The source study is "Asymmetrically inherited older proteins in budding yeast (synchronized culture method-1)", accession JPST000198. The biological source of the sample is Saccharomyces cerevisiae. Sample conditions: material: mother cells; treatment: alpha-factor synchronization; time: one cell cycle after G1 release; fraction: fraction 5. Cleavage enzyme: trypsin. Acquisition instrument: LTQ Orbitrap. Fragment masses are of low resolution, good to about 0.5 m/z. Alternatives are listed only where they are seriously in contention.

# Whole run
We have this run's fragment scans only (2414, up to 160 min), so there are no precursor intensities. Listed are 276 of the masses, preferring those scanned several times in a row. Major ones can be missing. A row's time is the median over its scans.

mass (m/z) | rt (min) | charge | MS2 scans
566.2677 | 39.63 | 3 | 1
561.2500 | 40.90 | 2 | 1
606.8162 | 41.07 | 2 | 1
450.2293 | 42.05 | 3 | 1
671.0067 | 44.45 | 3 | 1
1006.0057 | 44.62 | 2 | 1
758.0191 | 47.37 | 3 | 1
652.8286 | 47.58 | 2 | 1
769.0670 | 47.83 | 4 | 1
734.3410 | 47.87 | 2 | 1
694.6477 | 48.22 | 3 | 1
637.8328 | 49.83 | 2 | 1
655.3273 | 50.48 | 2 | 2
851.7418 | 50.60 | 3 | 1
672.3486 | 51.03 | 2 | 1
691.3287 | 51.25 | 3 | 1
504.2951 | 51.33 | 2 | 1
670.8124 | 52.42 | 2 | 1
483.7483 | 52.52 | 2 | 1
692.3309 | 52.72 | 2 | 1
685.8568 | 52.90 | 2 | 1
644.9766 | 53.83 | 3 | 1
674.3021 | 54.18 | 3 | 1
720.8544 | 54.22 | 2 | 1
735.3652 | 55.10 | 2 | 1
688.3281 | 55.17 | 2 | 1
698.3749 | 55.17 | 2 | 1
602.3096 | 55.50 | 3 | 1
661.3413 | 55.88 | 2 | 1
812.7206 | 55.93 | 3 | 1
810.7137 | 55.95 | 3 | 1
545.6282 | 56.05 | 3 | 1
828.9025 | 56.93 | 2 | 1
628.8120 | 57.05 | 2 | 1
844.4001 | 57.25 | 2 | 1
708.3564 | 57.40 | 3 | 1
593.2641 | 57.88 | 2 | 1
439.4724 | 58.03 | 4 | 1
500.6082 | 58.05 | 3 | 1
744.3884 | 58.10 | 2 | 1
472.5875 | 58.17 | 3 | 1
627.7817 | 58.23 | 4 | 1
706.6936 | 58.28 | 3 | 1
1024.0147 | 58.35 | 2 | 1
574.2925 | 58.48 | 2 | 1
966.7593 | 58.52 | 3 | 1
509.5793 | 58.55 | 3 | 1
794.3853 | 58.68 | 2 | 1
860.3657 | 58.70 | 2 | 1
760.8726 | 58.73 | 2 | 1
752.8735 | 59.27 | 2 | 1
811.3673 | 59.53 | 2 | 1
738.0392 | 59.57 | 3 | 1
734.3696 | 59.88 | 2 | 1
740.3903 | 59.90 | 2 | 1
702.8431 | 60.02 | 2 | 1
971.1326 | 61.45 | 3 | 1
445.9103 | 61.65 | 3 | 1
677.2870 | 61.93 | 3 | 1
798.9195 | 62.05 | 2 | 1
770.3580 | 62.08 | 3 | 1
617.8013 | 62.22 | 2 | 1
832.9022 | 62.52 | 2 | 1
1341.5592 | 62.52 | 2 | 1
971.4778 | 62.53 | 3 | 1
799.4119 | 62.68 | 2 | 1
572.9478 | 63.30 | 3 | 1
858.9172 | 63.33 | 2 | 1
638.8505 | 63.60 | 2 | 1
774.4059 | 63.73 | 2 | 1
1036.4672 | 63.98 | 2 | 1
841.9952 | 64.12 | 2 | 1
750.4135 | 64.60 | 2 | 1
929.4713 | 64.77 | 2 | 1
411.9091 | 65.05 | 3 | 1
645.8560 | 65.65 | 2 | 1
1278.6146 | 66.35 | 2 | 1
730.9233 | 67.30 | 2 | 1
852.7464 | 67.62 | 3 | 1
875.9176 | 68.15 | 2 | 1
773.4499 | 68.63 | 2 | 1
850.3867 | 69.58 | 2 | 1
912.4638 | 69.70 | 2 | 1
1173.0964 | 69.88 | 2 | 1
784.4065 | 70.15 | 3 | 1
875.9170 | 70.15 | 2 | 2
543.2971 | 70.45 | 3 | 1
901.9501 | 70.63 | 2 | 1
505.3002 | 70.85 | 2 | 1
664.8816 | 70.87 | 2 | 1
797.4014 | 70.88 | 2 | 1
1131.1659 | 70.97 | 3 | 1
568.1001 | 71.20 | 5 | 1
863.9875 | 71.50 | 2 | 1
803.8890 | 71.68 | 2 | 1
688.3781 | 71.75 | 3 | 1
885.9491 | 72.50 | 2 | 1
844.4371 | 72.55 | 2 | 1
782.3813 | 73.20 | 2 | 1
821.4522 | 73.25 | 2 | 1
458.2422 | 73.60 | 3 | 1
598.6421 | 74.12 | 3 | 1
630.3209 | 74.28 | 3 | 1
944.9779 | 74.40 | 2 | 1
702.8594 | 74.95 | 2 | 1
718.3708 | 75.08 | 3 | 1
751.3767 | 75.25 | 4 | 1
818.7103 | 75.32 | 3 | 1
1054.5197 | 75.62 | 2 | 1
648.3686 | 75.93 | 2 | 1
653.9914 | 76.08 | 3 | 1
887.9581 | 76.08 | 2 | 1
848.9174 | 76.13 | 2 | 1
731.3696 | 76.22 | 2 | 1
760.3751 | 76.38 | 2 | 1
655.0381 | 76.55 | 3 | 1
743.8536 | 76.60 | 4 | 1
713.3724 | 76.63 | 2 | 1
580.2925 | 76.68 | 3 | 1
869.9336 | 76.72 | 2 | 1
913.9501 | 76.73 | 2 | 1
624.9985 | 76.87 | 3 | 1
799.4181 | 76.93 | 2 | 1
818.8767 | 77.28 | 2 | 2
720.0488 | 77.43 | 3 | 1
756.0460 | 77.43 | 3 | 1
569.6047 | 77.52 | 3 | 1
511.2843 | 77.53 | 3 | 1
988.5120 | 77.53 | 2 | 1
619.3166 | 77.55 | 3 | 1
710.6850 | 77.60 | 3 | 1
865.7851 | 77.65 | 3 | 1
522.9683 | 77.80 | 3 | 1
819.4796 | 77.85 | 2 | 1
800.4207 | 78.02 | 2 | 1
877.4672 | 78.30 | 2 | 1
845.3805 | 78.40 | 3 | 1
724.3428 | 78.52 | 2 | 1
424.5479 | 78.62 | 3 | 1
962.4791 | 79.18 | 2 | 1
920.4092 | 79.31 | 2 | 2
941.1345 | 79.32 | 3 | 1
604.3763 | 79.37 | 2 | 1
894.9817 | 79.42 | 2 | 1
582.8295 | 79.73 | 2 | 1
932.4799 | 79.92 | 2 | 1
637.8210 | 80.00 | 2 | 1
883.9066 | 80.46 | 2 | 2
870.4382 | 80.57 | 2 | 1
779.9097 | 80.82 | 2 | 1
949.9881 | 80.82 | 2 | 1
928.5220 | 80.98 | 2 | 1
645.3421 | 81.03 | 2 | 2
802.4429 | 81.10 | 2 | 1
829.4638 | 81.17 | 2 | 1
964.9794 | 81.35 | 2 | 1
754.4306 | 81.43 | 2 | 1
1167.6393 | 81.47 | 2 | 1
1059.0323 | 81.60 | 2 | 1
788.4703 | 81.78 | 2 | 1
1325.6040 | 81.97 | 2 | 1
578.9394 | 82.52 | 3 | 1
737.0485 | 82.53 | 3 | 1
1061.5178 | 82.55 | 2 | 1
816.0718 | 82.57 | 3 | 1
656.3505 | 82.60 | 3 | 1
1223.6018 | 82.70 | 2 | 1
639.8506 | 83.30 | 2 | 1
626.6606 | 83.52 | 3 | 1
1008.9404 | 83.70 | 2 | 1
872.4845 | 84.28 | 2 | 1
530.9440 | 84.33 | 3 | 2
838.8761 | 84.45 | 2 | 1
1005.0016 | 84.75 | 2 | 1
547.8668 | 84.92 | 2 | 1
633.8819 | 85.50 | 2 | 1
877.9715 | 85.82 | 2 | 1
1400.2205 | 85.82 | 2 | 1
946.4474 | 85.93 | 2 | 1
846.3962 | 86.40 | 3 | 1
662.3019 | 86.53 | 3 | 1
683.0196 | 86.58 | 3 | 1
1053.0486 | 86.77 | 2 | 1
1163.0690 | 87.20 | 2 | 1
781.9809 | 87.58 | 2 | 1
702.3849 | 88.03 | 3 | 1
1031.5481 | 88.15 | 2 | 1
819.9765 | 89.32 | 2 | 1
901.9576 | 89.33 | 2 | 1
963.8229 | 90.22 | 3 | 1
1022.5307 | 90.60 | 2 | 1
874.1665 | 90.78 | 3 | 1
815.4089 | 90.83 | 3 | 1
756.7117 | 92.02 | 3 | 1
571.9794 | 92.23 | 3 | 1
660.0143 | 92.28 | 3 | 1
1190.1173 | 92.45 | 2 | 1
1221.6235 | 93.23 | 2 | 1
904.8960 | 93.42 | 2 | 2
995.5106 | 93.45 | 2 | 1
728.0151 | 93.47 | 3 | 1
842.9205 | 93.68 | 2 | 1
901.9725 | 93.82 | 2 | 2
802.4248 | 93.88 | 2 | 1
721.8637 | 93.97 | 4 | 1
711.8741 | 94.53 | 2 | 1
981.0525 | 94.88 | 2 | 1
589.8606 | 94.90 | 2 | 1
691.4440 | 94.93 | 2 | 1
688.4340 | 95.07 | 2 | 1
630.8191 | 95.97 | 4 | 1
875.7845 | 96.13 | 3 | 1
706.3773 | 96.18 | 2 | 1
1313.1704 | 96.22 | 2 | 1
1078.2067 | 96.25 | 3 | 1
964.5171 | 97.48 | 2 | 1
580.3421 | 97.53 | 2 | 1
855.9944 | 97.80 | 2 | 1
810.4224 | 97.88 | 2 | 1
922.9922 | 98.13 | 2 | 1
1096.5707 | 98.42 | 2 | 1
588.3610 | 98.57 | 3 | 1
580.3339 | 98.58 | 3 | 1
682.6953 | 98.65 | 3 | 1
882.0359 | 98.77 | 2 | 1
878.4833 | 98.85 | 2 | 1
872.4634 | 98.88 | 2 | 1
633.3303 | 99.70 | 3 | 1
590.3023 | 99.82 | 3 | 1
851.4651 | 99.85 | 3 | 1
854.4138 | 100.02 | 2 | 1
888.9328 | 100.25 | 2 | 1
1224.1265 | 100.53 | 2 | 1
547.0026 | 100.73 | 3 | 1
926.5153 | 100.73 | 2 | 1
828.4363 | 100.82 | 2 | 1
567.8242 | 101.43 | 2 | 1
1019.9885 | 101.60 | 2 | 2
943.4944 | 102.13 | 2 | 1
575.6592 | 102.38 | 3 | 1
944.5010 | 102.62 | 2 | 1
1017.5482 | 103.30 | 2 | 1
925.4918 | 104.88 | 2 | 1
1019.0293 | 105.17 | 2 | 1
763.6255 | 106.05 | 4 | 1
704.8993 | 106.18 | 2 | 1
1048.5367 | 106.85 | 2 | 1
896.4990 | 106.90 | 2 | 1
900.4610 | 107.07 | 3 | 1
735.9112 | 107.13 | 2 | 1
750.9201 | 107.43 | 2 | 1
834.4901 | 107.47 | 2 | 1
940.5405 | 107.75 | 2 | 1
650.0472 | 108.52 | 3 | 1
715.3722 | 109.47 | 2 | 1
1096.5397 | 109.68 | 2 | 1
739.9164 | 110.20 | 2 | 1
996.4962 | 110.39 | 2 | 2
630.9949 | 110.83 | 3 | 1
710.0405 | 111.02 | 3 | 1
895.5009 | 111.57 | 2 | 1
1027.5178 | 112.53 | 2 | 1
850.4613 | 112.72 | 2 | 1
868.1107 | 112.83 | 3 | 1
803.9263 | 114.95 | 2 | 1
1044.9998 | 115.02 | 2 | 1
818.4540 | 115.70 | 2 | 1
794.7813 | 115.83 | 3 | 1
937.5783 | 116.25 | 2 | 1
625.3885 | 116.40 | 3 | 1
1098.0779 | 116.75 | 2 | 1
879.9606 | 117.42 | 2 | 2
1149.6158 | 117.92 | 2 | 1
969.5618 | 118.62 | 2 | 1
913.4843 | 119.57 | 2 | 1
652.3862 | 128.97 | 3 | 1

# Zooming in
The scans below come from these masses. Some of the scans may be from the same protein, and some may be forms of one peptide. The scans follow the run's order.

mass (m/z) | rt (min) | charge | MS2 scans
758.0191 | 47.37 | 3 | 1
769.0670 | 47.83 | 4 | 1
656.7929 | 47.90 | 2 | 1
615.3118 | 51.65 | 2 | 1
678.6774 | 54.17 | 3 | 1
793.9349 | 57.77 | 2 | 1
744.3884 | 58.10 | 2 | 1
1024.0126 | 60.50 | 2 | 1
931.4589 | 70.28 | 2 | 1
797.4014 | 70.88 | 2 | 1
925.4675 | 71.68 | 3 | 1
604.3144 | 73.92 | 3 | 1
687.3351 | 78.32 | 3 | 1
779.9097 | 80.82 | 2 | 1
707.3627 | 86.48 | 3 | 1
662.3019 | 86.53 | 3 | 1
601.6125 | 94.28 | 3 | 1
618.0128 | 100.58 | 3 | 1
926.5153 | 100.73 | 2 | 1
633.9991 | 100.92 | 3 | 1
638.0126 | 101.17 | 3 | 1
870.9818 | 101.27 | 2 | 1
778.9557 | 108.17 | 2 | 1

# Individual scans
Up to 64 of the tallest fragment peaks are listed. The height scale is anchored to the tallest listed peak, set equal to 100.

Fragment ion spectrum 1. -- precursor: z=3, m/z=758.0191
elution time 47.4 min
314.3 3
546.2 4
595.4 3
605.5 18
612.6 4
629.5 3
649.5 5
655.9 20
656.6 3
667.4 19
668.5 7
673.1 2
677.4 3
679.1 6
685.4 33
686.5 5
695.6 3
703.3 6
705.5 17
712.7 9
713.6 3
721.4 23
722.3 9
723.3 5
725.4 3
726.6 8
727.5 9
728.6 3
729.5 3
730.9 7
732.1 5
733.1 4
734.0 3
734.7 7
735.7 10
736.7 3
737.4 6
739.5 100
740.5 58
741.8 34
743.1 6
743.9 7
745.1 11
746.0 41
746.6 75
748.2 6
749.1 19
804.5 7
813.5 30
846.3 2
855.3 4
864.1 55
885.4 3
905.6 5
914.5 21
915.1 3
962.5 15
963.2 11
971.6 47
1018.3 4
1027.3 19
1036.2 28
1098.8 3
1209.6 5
Annotation: y7 at 885.4, y10 at 1209.6, y10++ at 605.5, y11++ at 655.9, y12++ at 705.5, y13++ at 749.1, y14++ at 813.5, y15++ at 864.1, y16++ at 914.5, y17++ at 971.6, y18++ at 1036.2, b5 at 546.2, b14++ at 745.1, y18-H2O++ at 1027.3, b8-NH3 at 846.3, b14-H2O++ at 735.7, b9 or y17-H2O++ at 962.5
Possible identities:
1. SNENTTESVTPQVTNEQHTR (prob. 99%)

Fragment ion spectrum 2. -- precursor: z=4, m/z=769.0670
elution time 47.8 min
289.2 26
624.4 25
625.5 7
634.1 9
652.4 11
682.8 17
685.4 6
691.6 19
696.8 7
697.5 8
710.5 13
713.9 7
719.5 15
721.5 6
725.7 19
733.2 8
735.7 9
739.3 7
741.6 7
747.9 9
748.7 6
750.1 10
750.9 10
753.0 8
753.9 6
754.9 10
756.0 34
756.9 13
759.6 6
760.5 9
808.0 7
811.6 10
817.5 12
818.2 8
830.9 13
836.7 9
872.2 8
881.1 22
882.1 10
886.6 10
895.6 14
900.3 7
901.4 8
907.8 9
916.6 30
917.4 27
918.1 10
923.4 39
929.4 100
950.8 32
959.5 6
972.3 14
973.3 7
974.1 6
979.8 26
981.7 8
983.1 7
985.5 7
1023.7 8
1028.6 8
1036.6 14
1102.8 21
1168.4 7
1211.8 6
Annotation: y2 at 289.2, y5 at 624.4, y7 at 900.3, y8 at 1028.6, y14++ at 881.1, y15++ at 916.6, y18++ at 1102.8, y18+++ at 735.7, y20++ at 1211.8, y25+++ at 979.8, b6 at 652.4, b7 at 739.3, b9 at 985.5, b16++ at 895.6, b17++ at 959.5, b18++ at 1023.7, b18+++ at 682.8, b19+++ at 725.7, b21+++ at 817.5, b22+++ at 836.7, b24+++ at 929.4, b7-H2O at 721.5, b16-H2O++ at 886.6, y24+++ or b17-H2O++ at 950.8, y5 isotope at 625.5
Possible identities:
1. HSGNQQSMDQEASDHHQQQEFGYDNR (prob. 99%)

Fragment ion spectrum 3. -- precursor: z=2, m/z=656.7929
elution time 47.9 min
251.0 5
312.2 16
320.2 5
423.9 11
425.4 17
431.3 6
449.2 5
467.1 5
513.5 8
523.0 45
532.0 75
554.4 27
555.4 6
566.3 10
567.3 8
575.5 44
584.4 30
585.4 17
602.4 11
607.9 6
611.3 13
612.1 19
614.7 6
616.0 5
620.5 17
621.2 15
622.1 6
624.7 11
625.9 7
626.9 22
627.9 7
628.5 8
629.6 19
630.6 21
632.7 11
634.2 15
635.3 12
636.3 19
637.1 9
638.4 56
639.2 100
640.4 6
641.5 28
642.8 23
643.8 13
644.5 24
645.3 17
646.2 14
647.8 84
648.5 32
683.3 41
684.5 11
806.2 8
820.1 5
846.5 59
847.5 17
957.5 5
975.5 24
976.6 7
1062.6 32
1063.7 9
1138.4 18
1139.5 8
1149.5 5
Annotation: y2 at 312.2, y3 at 425.4, y4 at 554.4, y5 at 683.3, y6 at 846.5, y6++ at 423.9, y7 at 975.5, y8 at 1062.6, y8++ at 532.0, y9 at 1149.5, y9++ at 575.5, b2 at 251.0, b9 at 1138.4, y7-H2O at 957.5, y8-H2O++ at 523.0, b3-H2O at 320.2, b4-H2O at 449.2, precursor-H2O++ at 647.8, y4 isotope at 555.4, y5 isotope at 684.5, y6 isotope at 847.5, y7 isotope at 976.6, y8 isotope at 1063.7, b9 isotope at 1139.5
Possible identities:
1. YSSEYEEIHR (prob. 99%)

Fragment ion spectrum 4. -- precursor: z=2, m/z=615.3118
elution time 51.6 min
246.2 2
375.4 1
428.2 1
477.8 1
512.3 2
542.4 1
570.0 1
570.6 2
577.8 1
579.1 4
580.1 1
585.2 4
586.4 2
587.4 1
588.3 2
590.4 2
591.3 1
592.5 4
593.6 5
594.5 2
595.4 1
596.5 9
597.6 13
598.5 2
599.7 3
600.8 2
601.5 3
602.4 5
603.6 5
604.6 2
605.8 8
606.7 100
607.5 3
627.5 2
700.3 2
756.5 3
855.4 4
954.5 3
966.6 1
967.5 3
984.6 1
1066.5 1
Annotation: y2 at 246.2, y4 at 512.3, y5 at 627.5, y6 at 756.5, y8 at 954.5, b5-H2O at 585.2, b8-NH3 at 967.5, precursor-H2O++ at 606.7
Possible identities:
1. QFVVEDHEVK (prob. 99%)

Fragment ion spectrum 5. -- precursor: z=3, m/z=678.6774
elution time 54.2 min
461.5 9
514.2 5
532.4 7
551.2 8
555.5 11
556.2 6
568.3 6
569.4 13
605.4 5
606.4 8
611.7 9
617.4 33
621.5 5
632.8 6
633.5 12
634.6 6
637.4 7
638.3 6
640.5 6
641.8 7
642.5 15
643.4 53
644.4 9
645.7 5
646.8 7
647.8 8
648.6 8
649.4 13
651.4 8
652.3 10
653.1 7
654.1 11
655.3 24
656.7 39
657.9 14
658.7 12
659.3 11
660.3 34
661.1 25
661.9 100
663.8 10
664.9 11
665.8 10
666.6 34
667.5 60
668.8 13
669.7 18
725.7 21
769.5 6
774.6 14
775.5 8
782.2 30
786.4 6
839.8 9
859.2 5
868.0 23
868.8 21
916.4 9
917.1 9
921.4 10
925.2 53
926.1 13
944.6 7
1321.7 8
Annotation: y7 at 921.4, y9++ at 555.5, y12++ at 725.7, y13++ at 782.2, y14++ at 839.8, y15++ at 868.0, b17++ at 944.6, y4-H2O at 514.2, y11-H2O++ at 652.3, b9 or y16++ at 925.2
Possible identities:
1. ANNGDIKPDSTFIEEQKK (prob. 99%)

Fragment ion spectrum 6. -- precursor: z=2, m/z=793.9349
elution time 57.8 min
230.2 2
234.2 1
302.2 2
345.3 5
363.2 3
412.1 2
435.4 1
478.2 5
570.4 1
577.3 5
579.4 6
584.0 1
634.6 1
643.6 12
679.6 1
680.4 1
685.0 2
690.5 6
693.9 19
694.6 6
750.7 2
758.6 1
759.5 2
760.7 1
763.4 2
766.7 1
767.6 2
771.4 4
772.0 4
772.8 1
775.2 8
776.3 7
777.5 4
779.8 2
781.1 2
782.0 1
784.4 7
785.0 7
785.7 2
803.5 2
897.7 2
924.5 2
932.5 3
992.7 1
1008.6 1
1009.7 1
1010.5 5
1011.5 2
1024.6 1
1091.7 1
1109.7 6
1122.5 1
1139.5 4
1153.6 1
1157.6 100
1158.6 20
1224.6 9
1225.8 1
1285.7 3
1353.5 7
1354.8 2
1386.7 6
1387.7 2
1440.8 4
Annotation: y3 at 363.2, y4 at 478.2, y5 at 577.3, y6 at 690.5, y8 at 932.5, y10 at 1157.6, y10++ at 579.4, y11 at 1285.7, y11++ at 643.6, y12 at 1386.7, y12++ at 693.9, b7 at 784.4, b9 at 1010.5, b10 at 1109.7, b11 at 1224.6, b12 at 1353.5, b13 at 1440.8, y3-H2O at 345.3, y10-H2O at 1139.5, precursor-H2O++ at 785.0, b9 isotope at 1011.5, y10 isotope at 1158.6, b11 isotope at 1225.8, y12 isotope at 1387.7
Possible identities:
1. TVTKPQEIIVDESK (prob. 99%)

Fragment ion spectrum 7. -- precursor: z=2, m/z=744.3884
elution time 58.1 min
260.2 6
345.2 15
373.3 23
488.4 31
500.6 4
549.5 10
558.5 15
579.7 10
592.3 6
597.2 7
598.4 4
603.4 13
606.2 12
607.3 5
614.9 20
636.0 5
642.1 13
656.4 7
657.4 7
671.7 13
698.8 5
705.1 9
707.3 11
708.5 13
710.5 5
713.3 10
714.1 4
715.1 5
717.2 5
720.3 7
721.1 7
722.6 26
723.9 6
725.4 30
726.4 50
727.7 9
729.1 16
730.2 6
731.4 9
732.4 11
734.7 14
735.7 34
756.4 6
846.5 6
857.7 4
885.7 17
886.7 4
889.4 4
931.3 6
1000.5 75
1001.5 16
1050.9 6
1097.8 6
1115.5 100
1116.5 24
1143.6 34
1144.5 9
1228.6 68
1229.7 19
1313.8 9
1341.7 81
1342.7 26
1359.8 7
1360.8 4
Annotation: y2 at 260.2, y3 at 373.3, y4 at 488.4, y5 at 603.4, y6 at 732.4, y7 at 846.5, y10 at 1143.6, b3 at 345.2, b7 at 756.4, b9 at 1000.5, b10 at 1115.5, b10++ at 558.5, b11 at 1228.6, b11++ at 614.9, b12 at 1341.7, precursor-H2O++ at 735.7, b9 isotope at 1001.5, b10 isotope at 1116.5, y10 isotope at 1144.5, b11 isotope at 1229.7, b12 isotope at 1342.7
Possible identities:
1. STRPTVNEDDLLK (prob. 99%)

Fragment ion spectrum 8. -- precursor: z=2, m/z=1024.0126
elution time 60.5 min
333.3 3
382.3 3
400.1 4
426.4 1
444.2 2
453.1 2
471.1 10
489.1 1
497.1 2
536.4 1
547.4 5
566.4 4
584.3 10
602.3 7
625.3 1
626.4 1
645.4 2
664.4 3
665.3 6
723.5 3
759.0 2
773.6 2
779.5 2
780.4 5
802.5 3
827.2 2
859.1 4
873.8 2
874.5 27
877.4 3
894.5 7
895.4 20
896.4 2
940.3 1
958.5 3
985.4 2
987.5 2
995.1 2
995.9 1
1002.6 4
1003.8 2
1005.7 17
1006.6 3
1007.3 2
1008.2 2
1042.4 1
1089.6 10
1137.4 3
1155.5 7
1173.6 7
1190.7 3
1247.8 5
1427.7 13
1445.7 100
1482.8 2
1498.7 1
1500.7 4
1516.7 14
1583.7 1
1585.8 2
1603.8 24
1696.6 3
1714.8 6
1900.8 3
Annotation: y3 at 333.3, y5 at 547.4, y8 at 874.5, y9 at 1002.6, y10 at 1089.6, y11 at 1190.7, y12 at 1247.8, y14 at 1445.7, y14++ at 723.5, y15 at 1516.7, y15++ at 759.0, y16 at 1603.8, y16++ at 802.5, y17++ at 859.1, y18++ at 894.5, b7 at 602.3, b11 at 958.5, b16 at 1500.7, b18 at 1714.8, b20 at 1900.8, y14-H2O at 1427.7, y16-H2O at 1585.8, b7-H2O at 584.3, b13-H2O at 1155.5, b16-H2O at 1482.8
Possible identities:
1. TSAAISAPTGTSQPTETIGEK (prob. 99%)

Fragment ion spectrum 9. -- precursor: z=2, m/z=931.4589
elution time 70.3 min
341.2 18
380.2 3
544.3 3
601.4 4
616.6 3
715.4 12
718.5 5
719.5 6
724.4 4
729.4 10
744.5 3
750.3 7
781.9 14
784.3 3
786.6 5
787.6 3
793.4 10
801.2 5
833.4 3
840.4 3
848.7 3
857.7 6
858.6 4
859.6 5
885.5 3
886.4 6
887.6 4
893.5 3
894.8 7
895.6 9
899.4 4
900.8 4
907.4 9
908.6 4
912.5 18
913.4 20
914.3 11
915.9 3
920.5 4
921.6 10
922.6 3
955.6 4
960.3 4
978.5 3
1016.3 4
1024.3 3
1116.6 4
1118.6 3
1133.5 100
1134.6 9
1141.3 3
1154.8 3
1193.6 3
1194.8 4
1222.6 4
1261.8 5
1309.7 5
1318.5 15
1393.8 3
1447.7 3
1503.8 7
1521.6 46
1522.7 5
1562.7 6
Annotation: y3 at 341.2, y6 at 744.5, y7 at 907.4, y9 at 1133.5, y11 at 1318.5, y12 at 1447.7, y12++ at 724.4, y13 at 1562.7, y13++ at 781.9, b4 at 544.3, b6 at 729.4, b9 at 1118.6, b12 at 1521.6, y12-H2O++ at 715.4, b12-H2O at 1503.8, y7 isotope at 908.6, y9 isotope at 1134.6, b12 isotope at 1522.7
Possible identities:
1. WIDEGKPEYQFQPPK (prob. 99%)

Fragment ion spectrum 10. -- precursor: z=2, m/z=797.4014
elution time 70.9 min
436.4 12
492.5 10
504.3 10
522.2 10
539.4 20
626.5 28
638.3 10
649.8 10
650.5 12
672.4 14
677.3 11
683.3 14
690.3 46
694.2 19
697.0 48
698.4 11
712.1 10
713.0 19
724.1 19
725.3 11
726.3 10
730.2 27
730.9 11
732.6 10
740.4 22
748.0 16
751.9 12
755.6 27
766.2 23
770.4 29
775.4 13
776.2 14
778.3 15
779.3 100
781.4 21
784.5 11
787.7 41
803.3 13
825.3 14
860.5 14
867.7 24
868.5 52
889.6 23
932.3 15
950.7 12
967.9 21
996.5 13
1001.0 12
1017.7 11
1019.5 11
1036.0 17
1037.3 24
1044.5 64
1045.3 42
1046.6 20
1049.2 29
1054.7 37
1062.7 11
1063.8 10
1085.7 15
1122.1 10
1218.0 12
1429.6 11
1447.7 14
Annotation: y5 at 539.4, y6 at 626.5, y7 at 755.6, y8 at 868.5, y10 at 1054.7, a7 at 698.4
Possible identities:
1. STSTYSVIESESGLK[+6.0201] (prob. 99%)

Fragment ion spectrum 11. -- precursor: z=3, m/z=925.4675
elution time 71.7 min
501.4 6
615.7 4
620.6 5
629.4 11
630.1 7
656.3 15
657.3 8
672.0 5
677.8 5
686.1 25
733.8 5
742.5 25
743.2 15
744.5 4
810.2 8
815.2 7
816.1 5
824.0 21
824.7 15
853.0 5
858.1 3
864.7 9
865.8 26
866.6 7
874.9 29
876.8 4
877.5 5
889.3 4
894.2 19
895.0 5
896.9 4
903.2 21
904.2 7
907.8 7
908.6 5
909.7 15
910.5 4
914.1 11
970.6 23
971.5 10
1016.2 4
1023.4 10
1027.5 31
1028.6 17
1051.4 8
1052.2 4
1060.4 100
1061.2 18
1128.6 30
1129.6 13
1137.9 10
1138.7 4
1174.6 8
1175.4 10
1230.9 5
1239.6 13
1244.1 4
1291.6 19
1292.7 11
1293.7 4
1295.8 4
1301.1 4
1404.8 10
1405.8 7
Annotation: y4 at 501.4, y6 at 744.5, y8 at 970.6, y9 at 1027.5, y10 at 1128.6, y11 at 1291.6, y12 at 1404.8, y18++ at 1060.4, y20++ at 1174.6, y22++ at 1295.8, b6 at 656.3, b9 at 1023.4, b11++ at 629.4, b12++ at 686.1, b13++ at 742.5, b14++ at 824.0, b15++ at 874.9, b16++ at 903.2, b18++ at 1016.2, b20++ at 1137.9, b16-H2O++ at 894.2, b11-H2O or y21++ at 1239.6, b6 isotope at 657.3, y8 isotope at 971.5, y9 isotope at 1028.6, y10 isotope at 1129.6, y11 isotope at 1292.7, y12 isotope at 1405.8
Possible identities:
1. SPLENDPNRPHILYTGPEQDIVNR (prob. 99%)

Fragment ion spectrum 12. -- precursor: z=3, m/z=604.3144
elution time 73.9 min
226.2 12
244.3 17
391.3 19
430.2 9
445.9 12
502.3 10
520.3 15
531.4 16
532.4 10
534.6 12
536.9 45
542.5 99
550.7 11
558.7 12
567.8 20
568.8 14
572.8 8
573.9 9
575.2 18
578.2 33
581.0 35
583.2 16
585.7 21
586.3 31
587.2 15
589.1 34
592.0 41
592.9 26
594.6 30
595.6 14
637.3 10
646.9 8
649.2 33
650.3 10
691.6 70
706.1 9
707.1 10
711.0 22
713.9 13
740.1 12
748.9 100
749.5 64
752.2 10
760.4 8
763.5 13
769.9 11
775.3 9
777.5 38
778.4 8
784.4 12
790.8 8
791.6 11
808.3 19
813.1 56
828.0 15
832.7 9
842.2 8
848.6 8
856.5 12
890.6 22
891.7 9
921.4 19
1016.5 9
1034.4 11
Annotation: y2 at 244.3, y3 at 391.3, y4 at 520.3, y5 at 649.2, y6 at 777.5, y7 at 890.6, y7++ at 445.9, y11++ at 691.6, y12++ at 748.9, y13++ at 813.1, y13+++ at 542.5, y14+++ at 581.0, b4 at 430.2, b7 at 808.3, b8 at 921.4, b9 at 1034.4, b12++ at 711.0, b13++ at 784.4, y2-H2O at 226.2, y6-NH3 at 760.4, y8++ or y4-H2O at 502.3, y5 isotope at 650.3, y6 isotope at 778.4, y7 isotope at 891.7
Possible identities:
1. ADKDYSQILKEEFPK (prob. 99%)

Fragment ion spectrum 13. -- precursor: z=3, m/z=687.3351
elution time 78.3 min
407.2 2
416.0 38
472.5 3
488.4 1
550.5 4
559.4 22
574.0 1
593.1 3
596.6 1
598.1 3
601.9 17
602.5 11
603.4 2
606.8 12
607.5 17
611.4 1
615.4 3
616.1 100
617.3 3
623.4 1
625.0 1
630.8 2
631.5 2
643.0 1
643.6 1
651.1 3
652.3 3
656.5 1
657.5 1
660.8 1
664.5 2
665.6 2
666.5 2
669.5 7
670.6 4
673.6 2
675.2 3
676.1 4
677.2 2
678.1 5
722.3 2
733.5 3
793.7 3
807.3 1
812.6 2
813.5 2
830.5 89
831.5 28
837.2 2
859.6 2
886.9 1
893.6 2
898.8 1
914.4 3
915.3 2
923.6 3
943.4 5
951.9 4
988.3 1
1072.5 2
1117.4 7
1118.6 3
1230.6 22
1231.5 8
Annotation: y5 at 602.5, y6 at 733.5, y7 at 830.5, y7++ at 416.0, y8++ at 472.5, y13++ at 793.7, b10 at 1117.4, b10++ at 559.4, b11 at 1230.6, b11++ at 616.1, b12++ at 664.5, y7-NH3 at 813.5, b11-H2O++ at 606.8, y5 isotope at 603.4, y7 isotope at 831.5, b10 isotope at 1118.6, b11 isotope at 1231.5
Possible identities:
1. ASDNSRPMEEIPMNSIIR (prob. 99%)

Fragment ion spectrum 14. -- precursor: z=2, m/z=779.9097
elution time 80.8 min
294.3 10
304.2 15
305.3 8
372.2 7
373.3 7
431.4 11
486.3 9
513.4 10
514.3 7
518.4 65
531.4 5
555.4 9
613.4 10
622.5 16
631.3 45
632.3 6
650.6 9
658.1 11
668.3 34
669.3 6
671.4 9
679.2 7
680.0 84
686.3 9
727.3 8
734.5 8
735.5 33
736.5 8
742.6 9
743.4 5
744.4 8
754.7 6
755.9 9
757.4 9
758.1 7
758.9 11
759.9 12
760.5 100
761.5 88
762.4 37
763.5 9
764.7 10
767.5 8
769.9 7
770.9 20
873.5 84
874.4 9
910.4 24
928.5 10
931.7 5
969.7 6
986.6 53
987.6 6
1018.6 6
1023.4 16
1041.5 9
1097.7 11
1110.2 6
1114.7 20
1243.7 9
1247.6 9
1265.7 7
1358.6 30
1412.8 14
Annotation: y2 at 294.3, y3 at 431.4, y4 at 518.4, y5 at 631.3, y6 at 760.5, y7 at 873.5, y8 at 986.6, y9 at 1114.7, y10 at 1243.7, y10++ at 622.5, y11 at 1358.6, y11++ at 680.0, b6 at 686.3, b8 at 928.5, b9 at 1041.5, b11 at 1265.7, b12 at 1412.8, y6-H2O at 742.6, y8-NH3 at 969.7, y9-NH3 at 1097.7, b5-H2O at 555.4, b6-H2O at 668.3, b8-H2O at 910.4, b11-H2O at 1247.6, y5-H2O or y10-H2O++ at 613.4, precursor-H2O++ at 770.9, y5 isotope at 632.3, y7 isotope at 874.4, y8 isotope at 987.6
Possible identities:
1. TVDEQLIEISHFK (prob. 99%)

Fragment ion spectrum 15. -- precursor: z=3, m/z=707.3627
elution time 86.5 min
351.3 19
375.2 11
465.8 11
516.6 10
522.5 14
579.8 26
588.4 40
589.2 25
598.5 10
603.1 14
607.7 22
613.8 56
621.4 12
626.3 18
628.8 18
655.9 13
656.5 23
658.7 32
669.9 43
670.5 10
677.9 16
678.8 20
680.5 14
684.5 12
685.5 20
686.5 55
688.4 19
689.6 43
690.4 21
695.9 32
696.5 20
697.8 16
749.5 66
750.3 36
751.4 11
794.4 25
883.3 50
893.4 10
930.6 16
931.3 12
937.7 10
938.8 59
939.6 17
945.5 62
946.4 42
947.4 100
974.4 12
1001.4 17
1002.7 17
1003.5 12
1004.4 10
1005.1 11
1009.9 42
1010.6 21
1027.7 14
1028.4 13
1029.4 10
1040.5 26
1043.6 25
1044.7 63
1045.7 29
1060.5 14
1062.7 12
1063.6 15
Annotation: y6 at 749.5, y8 at 945.5, y11++ at 655.9, y15++ at 883.3, y17+++ at 669.9, b10++ at 588.4, b12++ at 686.5, b8 or y16++ at 947.4, y9 or b9 at 1060.5, y6 isotope at 750.3, y8 isotope at 946.4
Possible identities:
1. LNQNNLIHLDPVPNFEDK (prob. 90%)

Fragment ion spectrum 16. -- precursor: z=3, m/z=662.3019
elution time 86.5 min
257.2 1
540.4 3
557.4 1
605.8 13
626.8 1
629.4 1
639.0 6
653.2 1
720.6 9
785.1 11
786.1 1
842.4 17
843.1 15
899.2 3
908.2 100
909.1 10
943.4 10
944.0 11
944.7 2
Annotation: y5 at 540.4, y11++ at 639.0, y12++ at 720.6, y13++ at 785.1, y14++ at 842.4, y15++ at 908.2, y15+++ at 605.8, y16++ at 943.4
Possible identities:
1. VAMDEYYSELMLGGHNR (prob. 99%)

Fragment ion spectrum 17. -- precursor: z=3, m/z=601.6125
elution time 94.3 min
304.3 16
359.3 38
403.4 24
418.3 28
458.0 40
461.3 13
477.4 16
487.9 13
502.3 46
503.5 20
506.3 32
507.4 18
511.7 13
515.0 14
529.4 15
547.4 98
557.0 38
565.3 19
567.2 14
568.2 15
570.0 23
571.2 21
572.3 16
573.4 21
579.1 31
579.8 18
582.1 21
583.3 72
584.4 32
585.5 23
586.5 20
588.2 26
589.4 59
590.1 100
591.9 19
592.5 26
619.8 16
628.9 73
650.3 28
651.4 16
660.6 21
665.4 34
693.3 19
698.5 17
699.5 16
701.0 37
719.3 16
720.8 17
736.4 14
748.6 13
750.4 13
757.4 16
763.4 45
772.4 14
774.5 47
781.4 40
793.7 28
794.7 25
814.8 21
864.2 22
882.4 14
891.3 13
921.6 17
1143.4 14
Annotation: y2 at 304.3, y3 at 418.3, y4 at 547.4, y6 at 774.5, y7 at 921.6, y7++ at 461.3, y13++ at 772.4, b6 at 650.3, b7 at 781.4, b8 at 882.4, b11++ at 628.9, b12++ at 693.3, b13++ at 750.4, y6-NH3 at 757.4, b9-H2O++ at 506.3, b7-H2O or y13-H2O++ at 763.4
Possible identities:
1. C[+57.0215]VTFAAMTFNIENER (prob. 99%)

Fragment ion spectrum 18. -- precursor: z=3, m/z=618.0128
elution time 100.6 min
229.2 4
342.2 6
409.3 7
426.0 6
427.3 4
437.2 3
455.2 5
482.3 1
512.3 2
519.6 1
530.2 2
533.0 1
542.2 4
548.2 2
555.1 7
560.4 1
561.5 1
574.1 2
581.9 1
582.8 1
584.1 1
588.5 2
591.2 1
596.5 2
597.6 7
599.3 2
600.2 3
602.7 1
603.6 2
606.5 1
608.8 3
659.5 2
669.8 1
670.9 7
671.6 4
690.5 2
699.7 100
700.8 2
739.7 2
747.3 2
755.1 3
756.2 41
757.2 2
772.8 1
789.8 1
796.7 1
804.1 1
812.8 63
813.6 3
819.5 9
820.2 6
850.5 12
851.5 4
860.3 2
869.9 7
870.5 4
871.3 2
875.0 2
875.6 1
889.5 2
Annotation: y7 at 850.5, y7++ at 426.0, y10++ at 597.6, y11++ at 670.9, y12++ at 699.7, y13++ at 756.2, y14++ at 812.8, y15++ at 869.9, b2 at 229.2, b3 at 342.2, b4 at 455.2, y7 isotope at 851.5
Possible identities:
1. LDLIGFETIPNIHELK (prob. 99%)

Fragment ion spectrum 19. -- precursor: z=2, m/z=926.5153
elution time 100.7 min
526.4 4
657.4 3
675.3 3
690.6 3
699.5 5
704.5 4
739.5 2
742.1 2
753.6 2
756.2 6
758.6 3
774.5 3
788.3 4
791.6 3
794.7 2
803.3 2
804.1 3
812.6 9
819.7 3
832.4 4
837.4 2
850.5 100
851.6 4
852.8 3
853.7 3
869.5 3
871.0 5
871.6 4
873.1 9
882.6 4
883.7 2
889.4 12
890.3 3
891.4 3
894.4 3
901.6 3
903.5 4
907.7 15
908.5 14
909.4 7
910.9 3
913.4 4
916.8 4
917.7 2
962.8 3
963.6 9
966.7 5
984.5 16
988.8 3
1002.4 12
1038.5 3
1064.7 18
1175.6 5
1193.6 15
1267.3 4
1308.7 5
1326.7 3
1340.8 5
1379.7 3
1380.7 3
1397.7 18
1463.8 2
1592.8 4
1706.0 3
The same neutral mass as scan 18, in a different charge state and at about the same time. The peaks in common include that scan's y7, y12++ and y14++.
Annotation: y4 at 526.4, y6 at 753.6, y7 at 850.5, y8 at 963.6, y9 at 1064.7, y10 at 1193.6, y11 at 1340.8, y12 at 1397.7, y12++ at 699.5, y14++ at 812.6, b7 at 788.3, b8 at 889.4, b9 at 1002.4, b12 at 1326.7, b13 at 1463.8, b14 at 1592.8, b15 at 1706.0, y10-H2O at 1175.6, y12-H2O at 1379.7, b8-H2O at 871.6, b9-H2O at 984.5, b12-H2O at 1308.7, y7 isotope at 851.6, b8 isotope at 890.3
Possible identities:
1. LDLIGFETIPNIHELK (prob. 99%)

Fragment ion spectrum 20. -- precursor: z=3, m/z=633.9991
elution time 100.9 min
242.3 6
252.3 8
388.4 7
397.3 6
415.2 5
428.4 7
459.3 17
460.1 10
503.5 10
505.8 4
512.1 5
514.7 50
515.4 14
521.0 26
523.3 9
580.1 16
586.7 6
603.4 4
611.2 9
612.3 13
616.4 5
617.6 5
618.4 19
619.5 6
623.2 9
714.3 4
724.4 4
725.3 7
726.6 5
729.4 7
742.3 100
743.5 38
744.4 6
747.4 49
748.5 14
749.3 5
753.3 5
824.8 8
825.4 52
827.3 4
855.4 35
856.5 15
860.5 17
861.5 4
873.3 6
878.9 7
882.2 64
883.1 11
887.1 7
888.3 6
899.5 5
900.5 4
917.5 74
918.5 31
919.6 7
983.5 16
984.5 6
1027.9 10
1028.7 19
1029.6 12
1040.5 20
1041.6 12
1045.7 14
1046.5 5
Annotation: y3 at 388.4, y4 at 503.5, y5 at 618.4, y6 at 747.4, y7 at 860.5, y8 at 917.5, y8++ at 459.3, y9 at 1045.7, y9++ at 523.3, y10++ at 580.1, y14++ at 825.4, y15++ at 882.2, b3 at 415.2, b6 at 742.3, b7 at 855.4, b8 at 983.5, b9 at 1040.5, b9++ at 521.0, y6-H2O at 729.4, y8-H2O at 899.5, b3-H2O at 397.3, b5-H2O at 611.2, b5-NH3 at 612.3, b6-H2O at 724.4, b6-NH3 at 725.3, y4++ or b2 at 252.3, y5 isotope at 619.5, y6 isotope at 748.5, b7 isotope at 856.5, y7 isotope at 861.5, y8 isotope at 918.5, b8 isotope at 984.5, b9 isotope at 1041.6, y9 isotope at 1046.5
Possible identities:
1. HNYVDILQGIEDDLKK (prob. 99%)

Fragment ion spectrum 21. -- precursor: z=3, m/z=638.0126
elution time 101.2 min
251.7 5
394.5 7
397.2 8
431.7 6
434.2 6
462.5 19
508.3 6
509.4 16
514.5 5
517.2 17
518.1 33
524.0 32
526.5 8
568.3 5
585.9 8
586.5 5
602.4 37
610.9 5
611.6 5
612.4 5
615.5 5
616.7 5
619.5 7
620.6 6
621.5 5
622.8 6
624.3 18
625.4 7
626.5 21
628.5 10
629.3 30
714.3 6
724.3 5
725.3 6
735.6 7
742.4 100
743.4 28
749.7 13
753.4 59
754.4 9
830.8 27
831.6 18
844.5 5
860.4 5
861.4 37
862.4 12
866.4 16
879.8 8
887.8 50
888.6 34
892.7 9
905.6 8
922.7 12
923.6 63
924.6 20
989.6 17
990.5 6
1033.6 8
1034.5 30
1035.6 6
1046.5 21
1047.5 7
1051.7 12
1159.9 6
Annotation: y10++ at 585.9, y13++ at 749.7, y14++ at 830.8, y15++ at 887.8, b5 at 629.3, b6 at 742.4, b3-H2O at 397.2, b6-H2O at 724.3, b6-NH3 at 725.3, b6 isotope at 743.4
Possible identities:
1. HNYVDILQGIEDDLK[+6.0201]K[+6.0201] (prob. 35%)
2. none of these (prob. 65%)

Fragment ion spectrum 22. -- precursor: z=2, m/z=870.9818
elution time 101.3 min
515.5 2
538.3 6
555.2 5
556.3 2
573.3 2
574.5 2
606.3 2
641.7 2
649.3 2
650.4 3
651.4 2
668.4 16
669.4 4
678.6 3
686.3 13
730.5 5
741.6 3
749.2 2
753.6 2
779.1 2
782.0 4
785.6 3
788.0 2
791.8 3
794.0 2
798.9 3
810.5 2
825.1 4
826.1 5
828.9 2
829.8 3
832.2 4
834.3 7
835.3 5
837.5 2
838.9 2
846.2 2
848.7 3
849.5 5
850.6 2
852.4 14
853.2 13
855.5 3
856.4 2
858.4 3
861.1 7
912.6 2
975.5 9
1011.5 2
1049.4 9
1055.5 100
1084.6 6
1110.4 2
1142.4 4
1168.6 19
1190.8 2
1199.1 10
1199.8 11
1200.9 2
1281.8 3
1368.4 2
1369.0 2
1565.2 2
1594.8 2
Annotation: y7 at 730.5, y10 at 1055.5, y11 at 1168.6, y12 at 1281.8, y14++ at 741.6, b5 at 573.3, b6 at 686.3, b8 at 912.6, b9 at 1011.5, b15 at 1594.8, b5-H2O at 555.2, b6-H2O at 668.4
Possible identities:
1. MQLSLLPEVGLNEAVK (prob. 99%)

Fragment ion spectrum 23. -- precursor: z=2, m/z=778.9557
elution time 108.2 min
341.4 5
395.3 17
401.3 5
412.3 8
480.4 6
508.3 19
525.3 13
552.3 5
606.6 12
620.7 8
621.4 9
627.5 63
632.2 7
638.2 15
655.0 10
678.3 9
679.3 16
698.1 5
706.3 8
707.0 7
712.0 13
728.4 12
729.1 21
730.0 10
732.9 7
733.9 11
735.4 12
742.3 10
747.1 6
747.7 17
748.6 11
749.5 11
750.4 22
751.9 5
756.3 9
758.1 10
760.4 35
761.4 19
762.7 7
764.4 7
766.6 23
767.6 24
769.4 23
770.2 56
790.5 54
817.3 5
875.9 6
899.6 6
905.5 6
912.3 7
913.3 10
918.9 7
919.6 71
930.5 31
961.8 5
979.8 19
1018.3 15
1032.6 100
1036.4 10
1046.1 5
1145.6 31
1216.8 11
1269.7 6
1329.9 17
Annotation: y3 at 401.3, y5 at 627.5, y6 at 790.5, y7 at 919.6, y8 at 1032.6, y9 at 1145.6, y10 at 1216.8, y11 at 1329.9, b3 at 341.4, b4 at 412.3, b5 at 525.3, b7 at 767.6, b8 at 930.5, b11 at 1269.7, b4-NH3 at 395.3, b5-NH3 at 508.3, b6-NH3 at 621.4, b7-NH3 at 750.4, precursor-H2O++ at 770.2
Possible identities:
1. QVLAILEYPEILR (prob. 99%)

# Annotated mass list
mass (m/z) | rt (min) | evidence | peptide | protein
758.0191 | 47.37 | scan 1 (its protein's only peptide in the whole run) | SNENTTESVTPQVTNEQHTR | SLM2 (rests on one peptide)
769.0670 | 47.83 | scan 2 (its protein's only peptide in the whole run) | HSGNQQSMDQEASDHHQQQEFGYDNR | BIK1 (rests on one peptide)
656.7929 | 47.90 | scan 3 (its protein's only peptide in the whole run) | YSSEYEEIHR | GYL1 (rests on one peptide)
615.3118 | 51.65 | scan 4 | QFVVEDHEVK | SEY1
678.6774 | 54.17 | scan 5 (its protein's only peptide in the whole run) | ANNGDIKPDSTFIEEQKK | SYH1 (rests on one peptide)
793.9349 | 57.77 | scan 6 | TVTKPQEIIVDESK | MAK5
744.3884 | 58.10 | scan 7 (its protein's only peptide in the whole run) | STRPTVNEDDLLK | VPS4 (rests on one peptide)
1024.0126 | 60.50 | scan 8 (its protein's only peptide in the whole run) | TSAAISAPTGTSQPTETIGEK | HOT1 (rests on one peptide)
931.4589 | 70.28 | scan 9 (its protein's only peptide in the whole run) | WIDEGKPEYQFQPPK | DBP10 (rests on one peptide)
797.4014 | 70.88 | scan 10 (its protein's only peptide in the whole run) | STSTYSVIESESGLK[+6.0201] | TOS7 (rests on one peptide)
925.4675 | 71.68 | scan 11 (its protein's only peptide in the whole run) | SPLENDPNRPHILYTGPEQDIVNR | POS5 (rests on one peptide)
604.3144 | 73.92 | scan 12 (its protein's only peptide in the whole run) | ADKDYSQILKEEFPK | RPN5 (rests on one peptide)
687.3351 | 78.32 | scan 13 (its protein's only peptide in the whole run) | ASDNSRPMEEIPMNSIIR | VPS29 (rests on one peptide)
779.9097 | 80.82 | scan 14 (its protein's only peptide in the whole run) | TVDEQLIEISHFK | OXP1 (rests on one peptide)
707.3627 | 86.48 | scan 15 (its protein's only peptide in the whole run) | LNQNNLIHLDPVPNFEDK | AFT1 (rests on one peptide)
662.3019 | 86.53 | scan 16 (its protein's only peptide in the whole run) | VAMDEYYSELMLGGHNR | INO1 (rests on one peptide)
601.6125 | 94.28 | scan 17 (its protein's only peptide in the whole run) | C[+57.0215]VTFAAMTFNIENER | ZWF1 (rests on one peptide)
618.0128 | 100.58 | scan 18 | LDLIGFETIPNIHELK | SAM4
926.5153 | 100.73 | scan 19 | LDLIGFETIPNIHELK | SAM4
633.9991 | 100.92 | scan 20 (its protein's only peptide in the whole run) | HNYVDILQGIEDDLKK | SRP101 (rests on one peptide)
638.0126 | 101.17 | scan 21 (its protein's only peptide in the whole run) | HNYVDILQGIEDDLK[+6.0201]K[+6.0201] (only a guess) | SRP101, if the peptide is right (rests on one peptide)
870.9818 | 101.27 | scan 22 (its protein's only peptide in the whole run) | MQLSLLPEVGLNEAVK | MRE11 (rests on one peptide)
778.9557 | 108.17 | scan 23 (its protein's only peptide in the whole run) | QVLAILEYPEILR | ALT2 (rests on one peptide)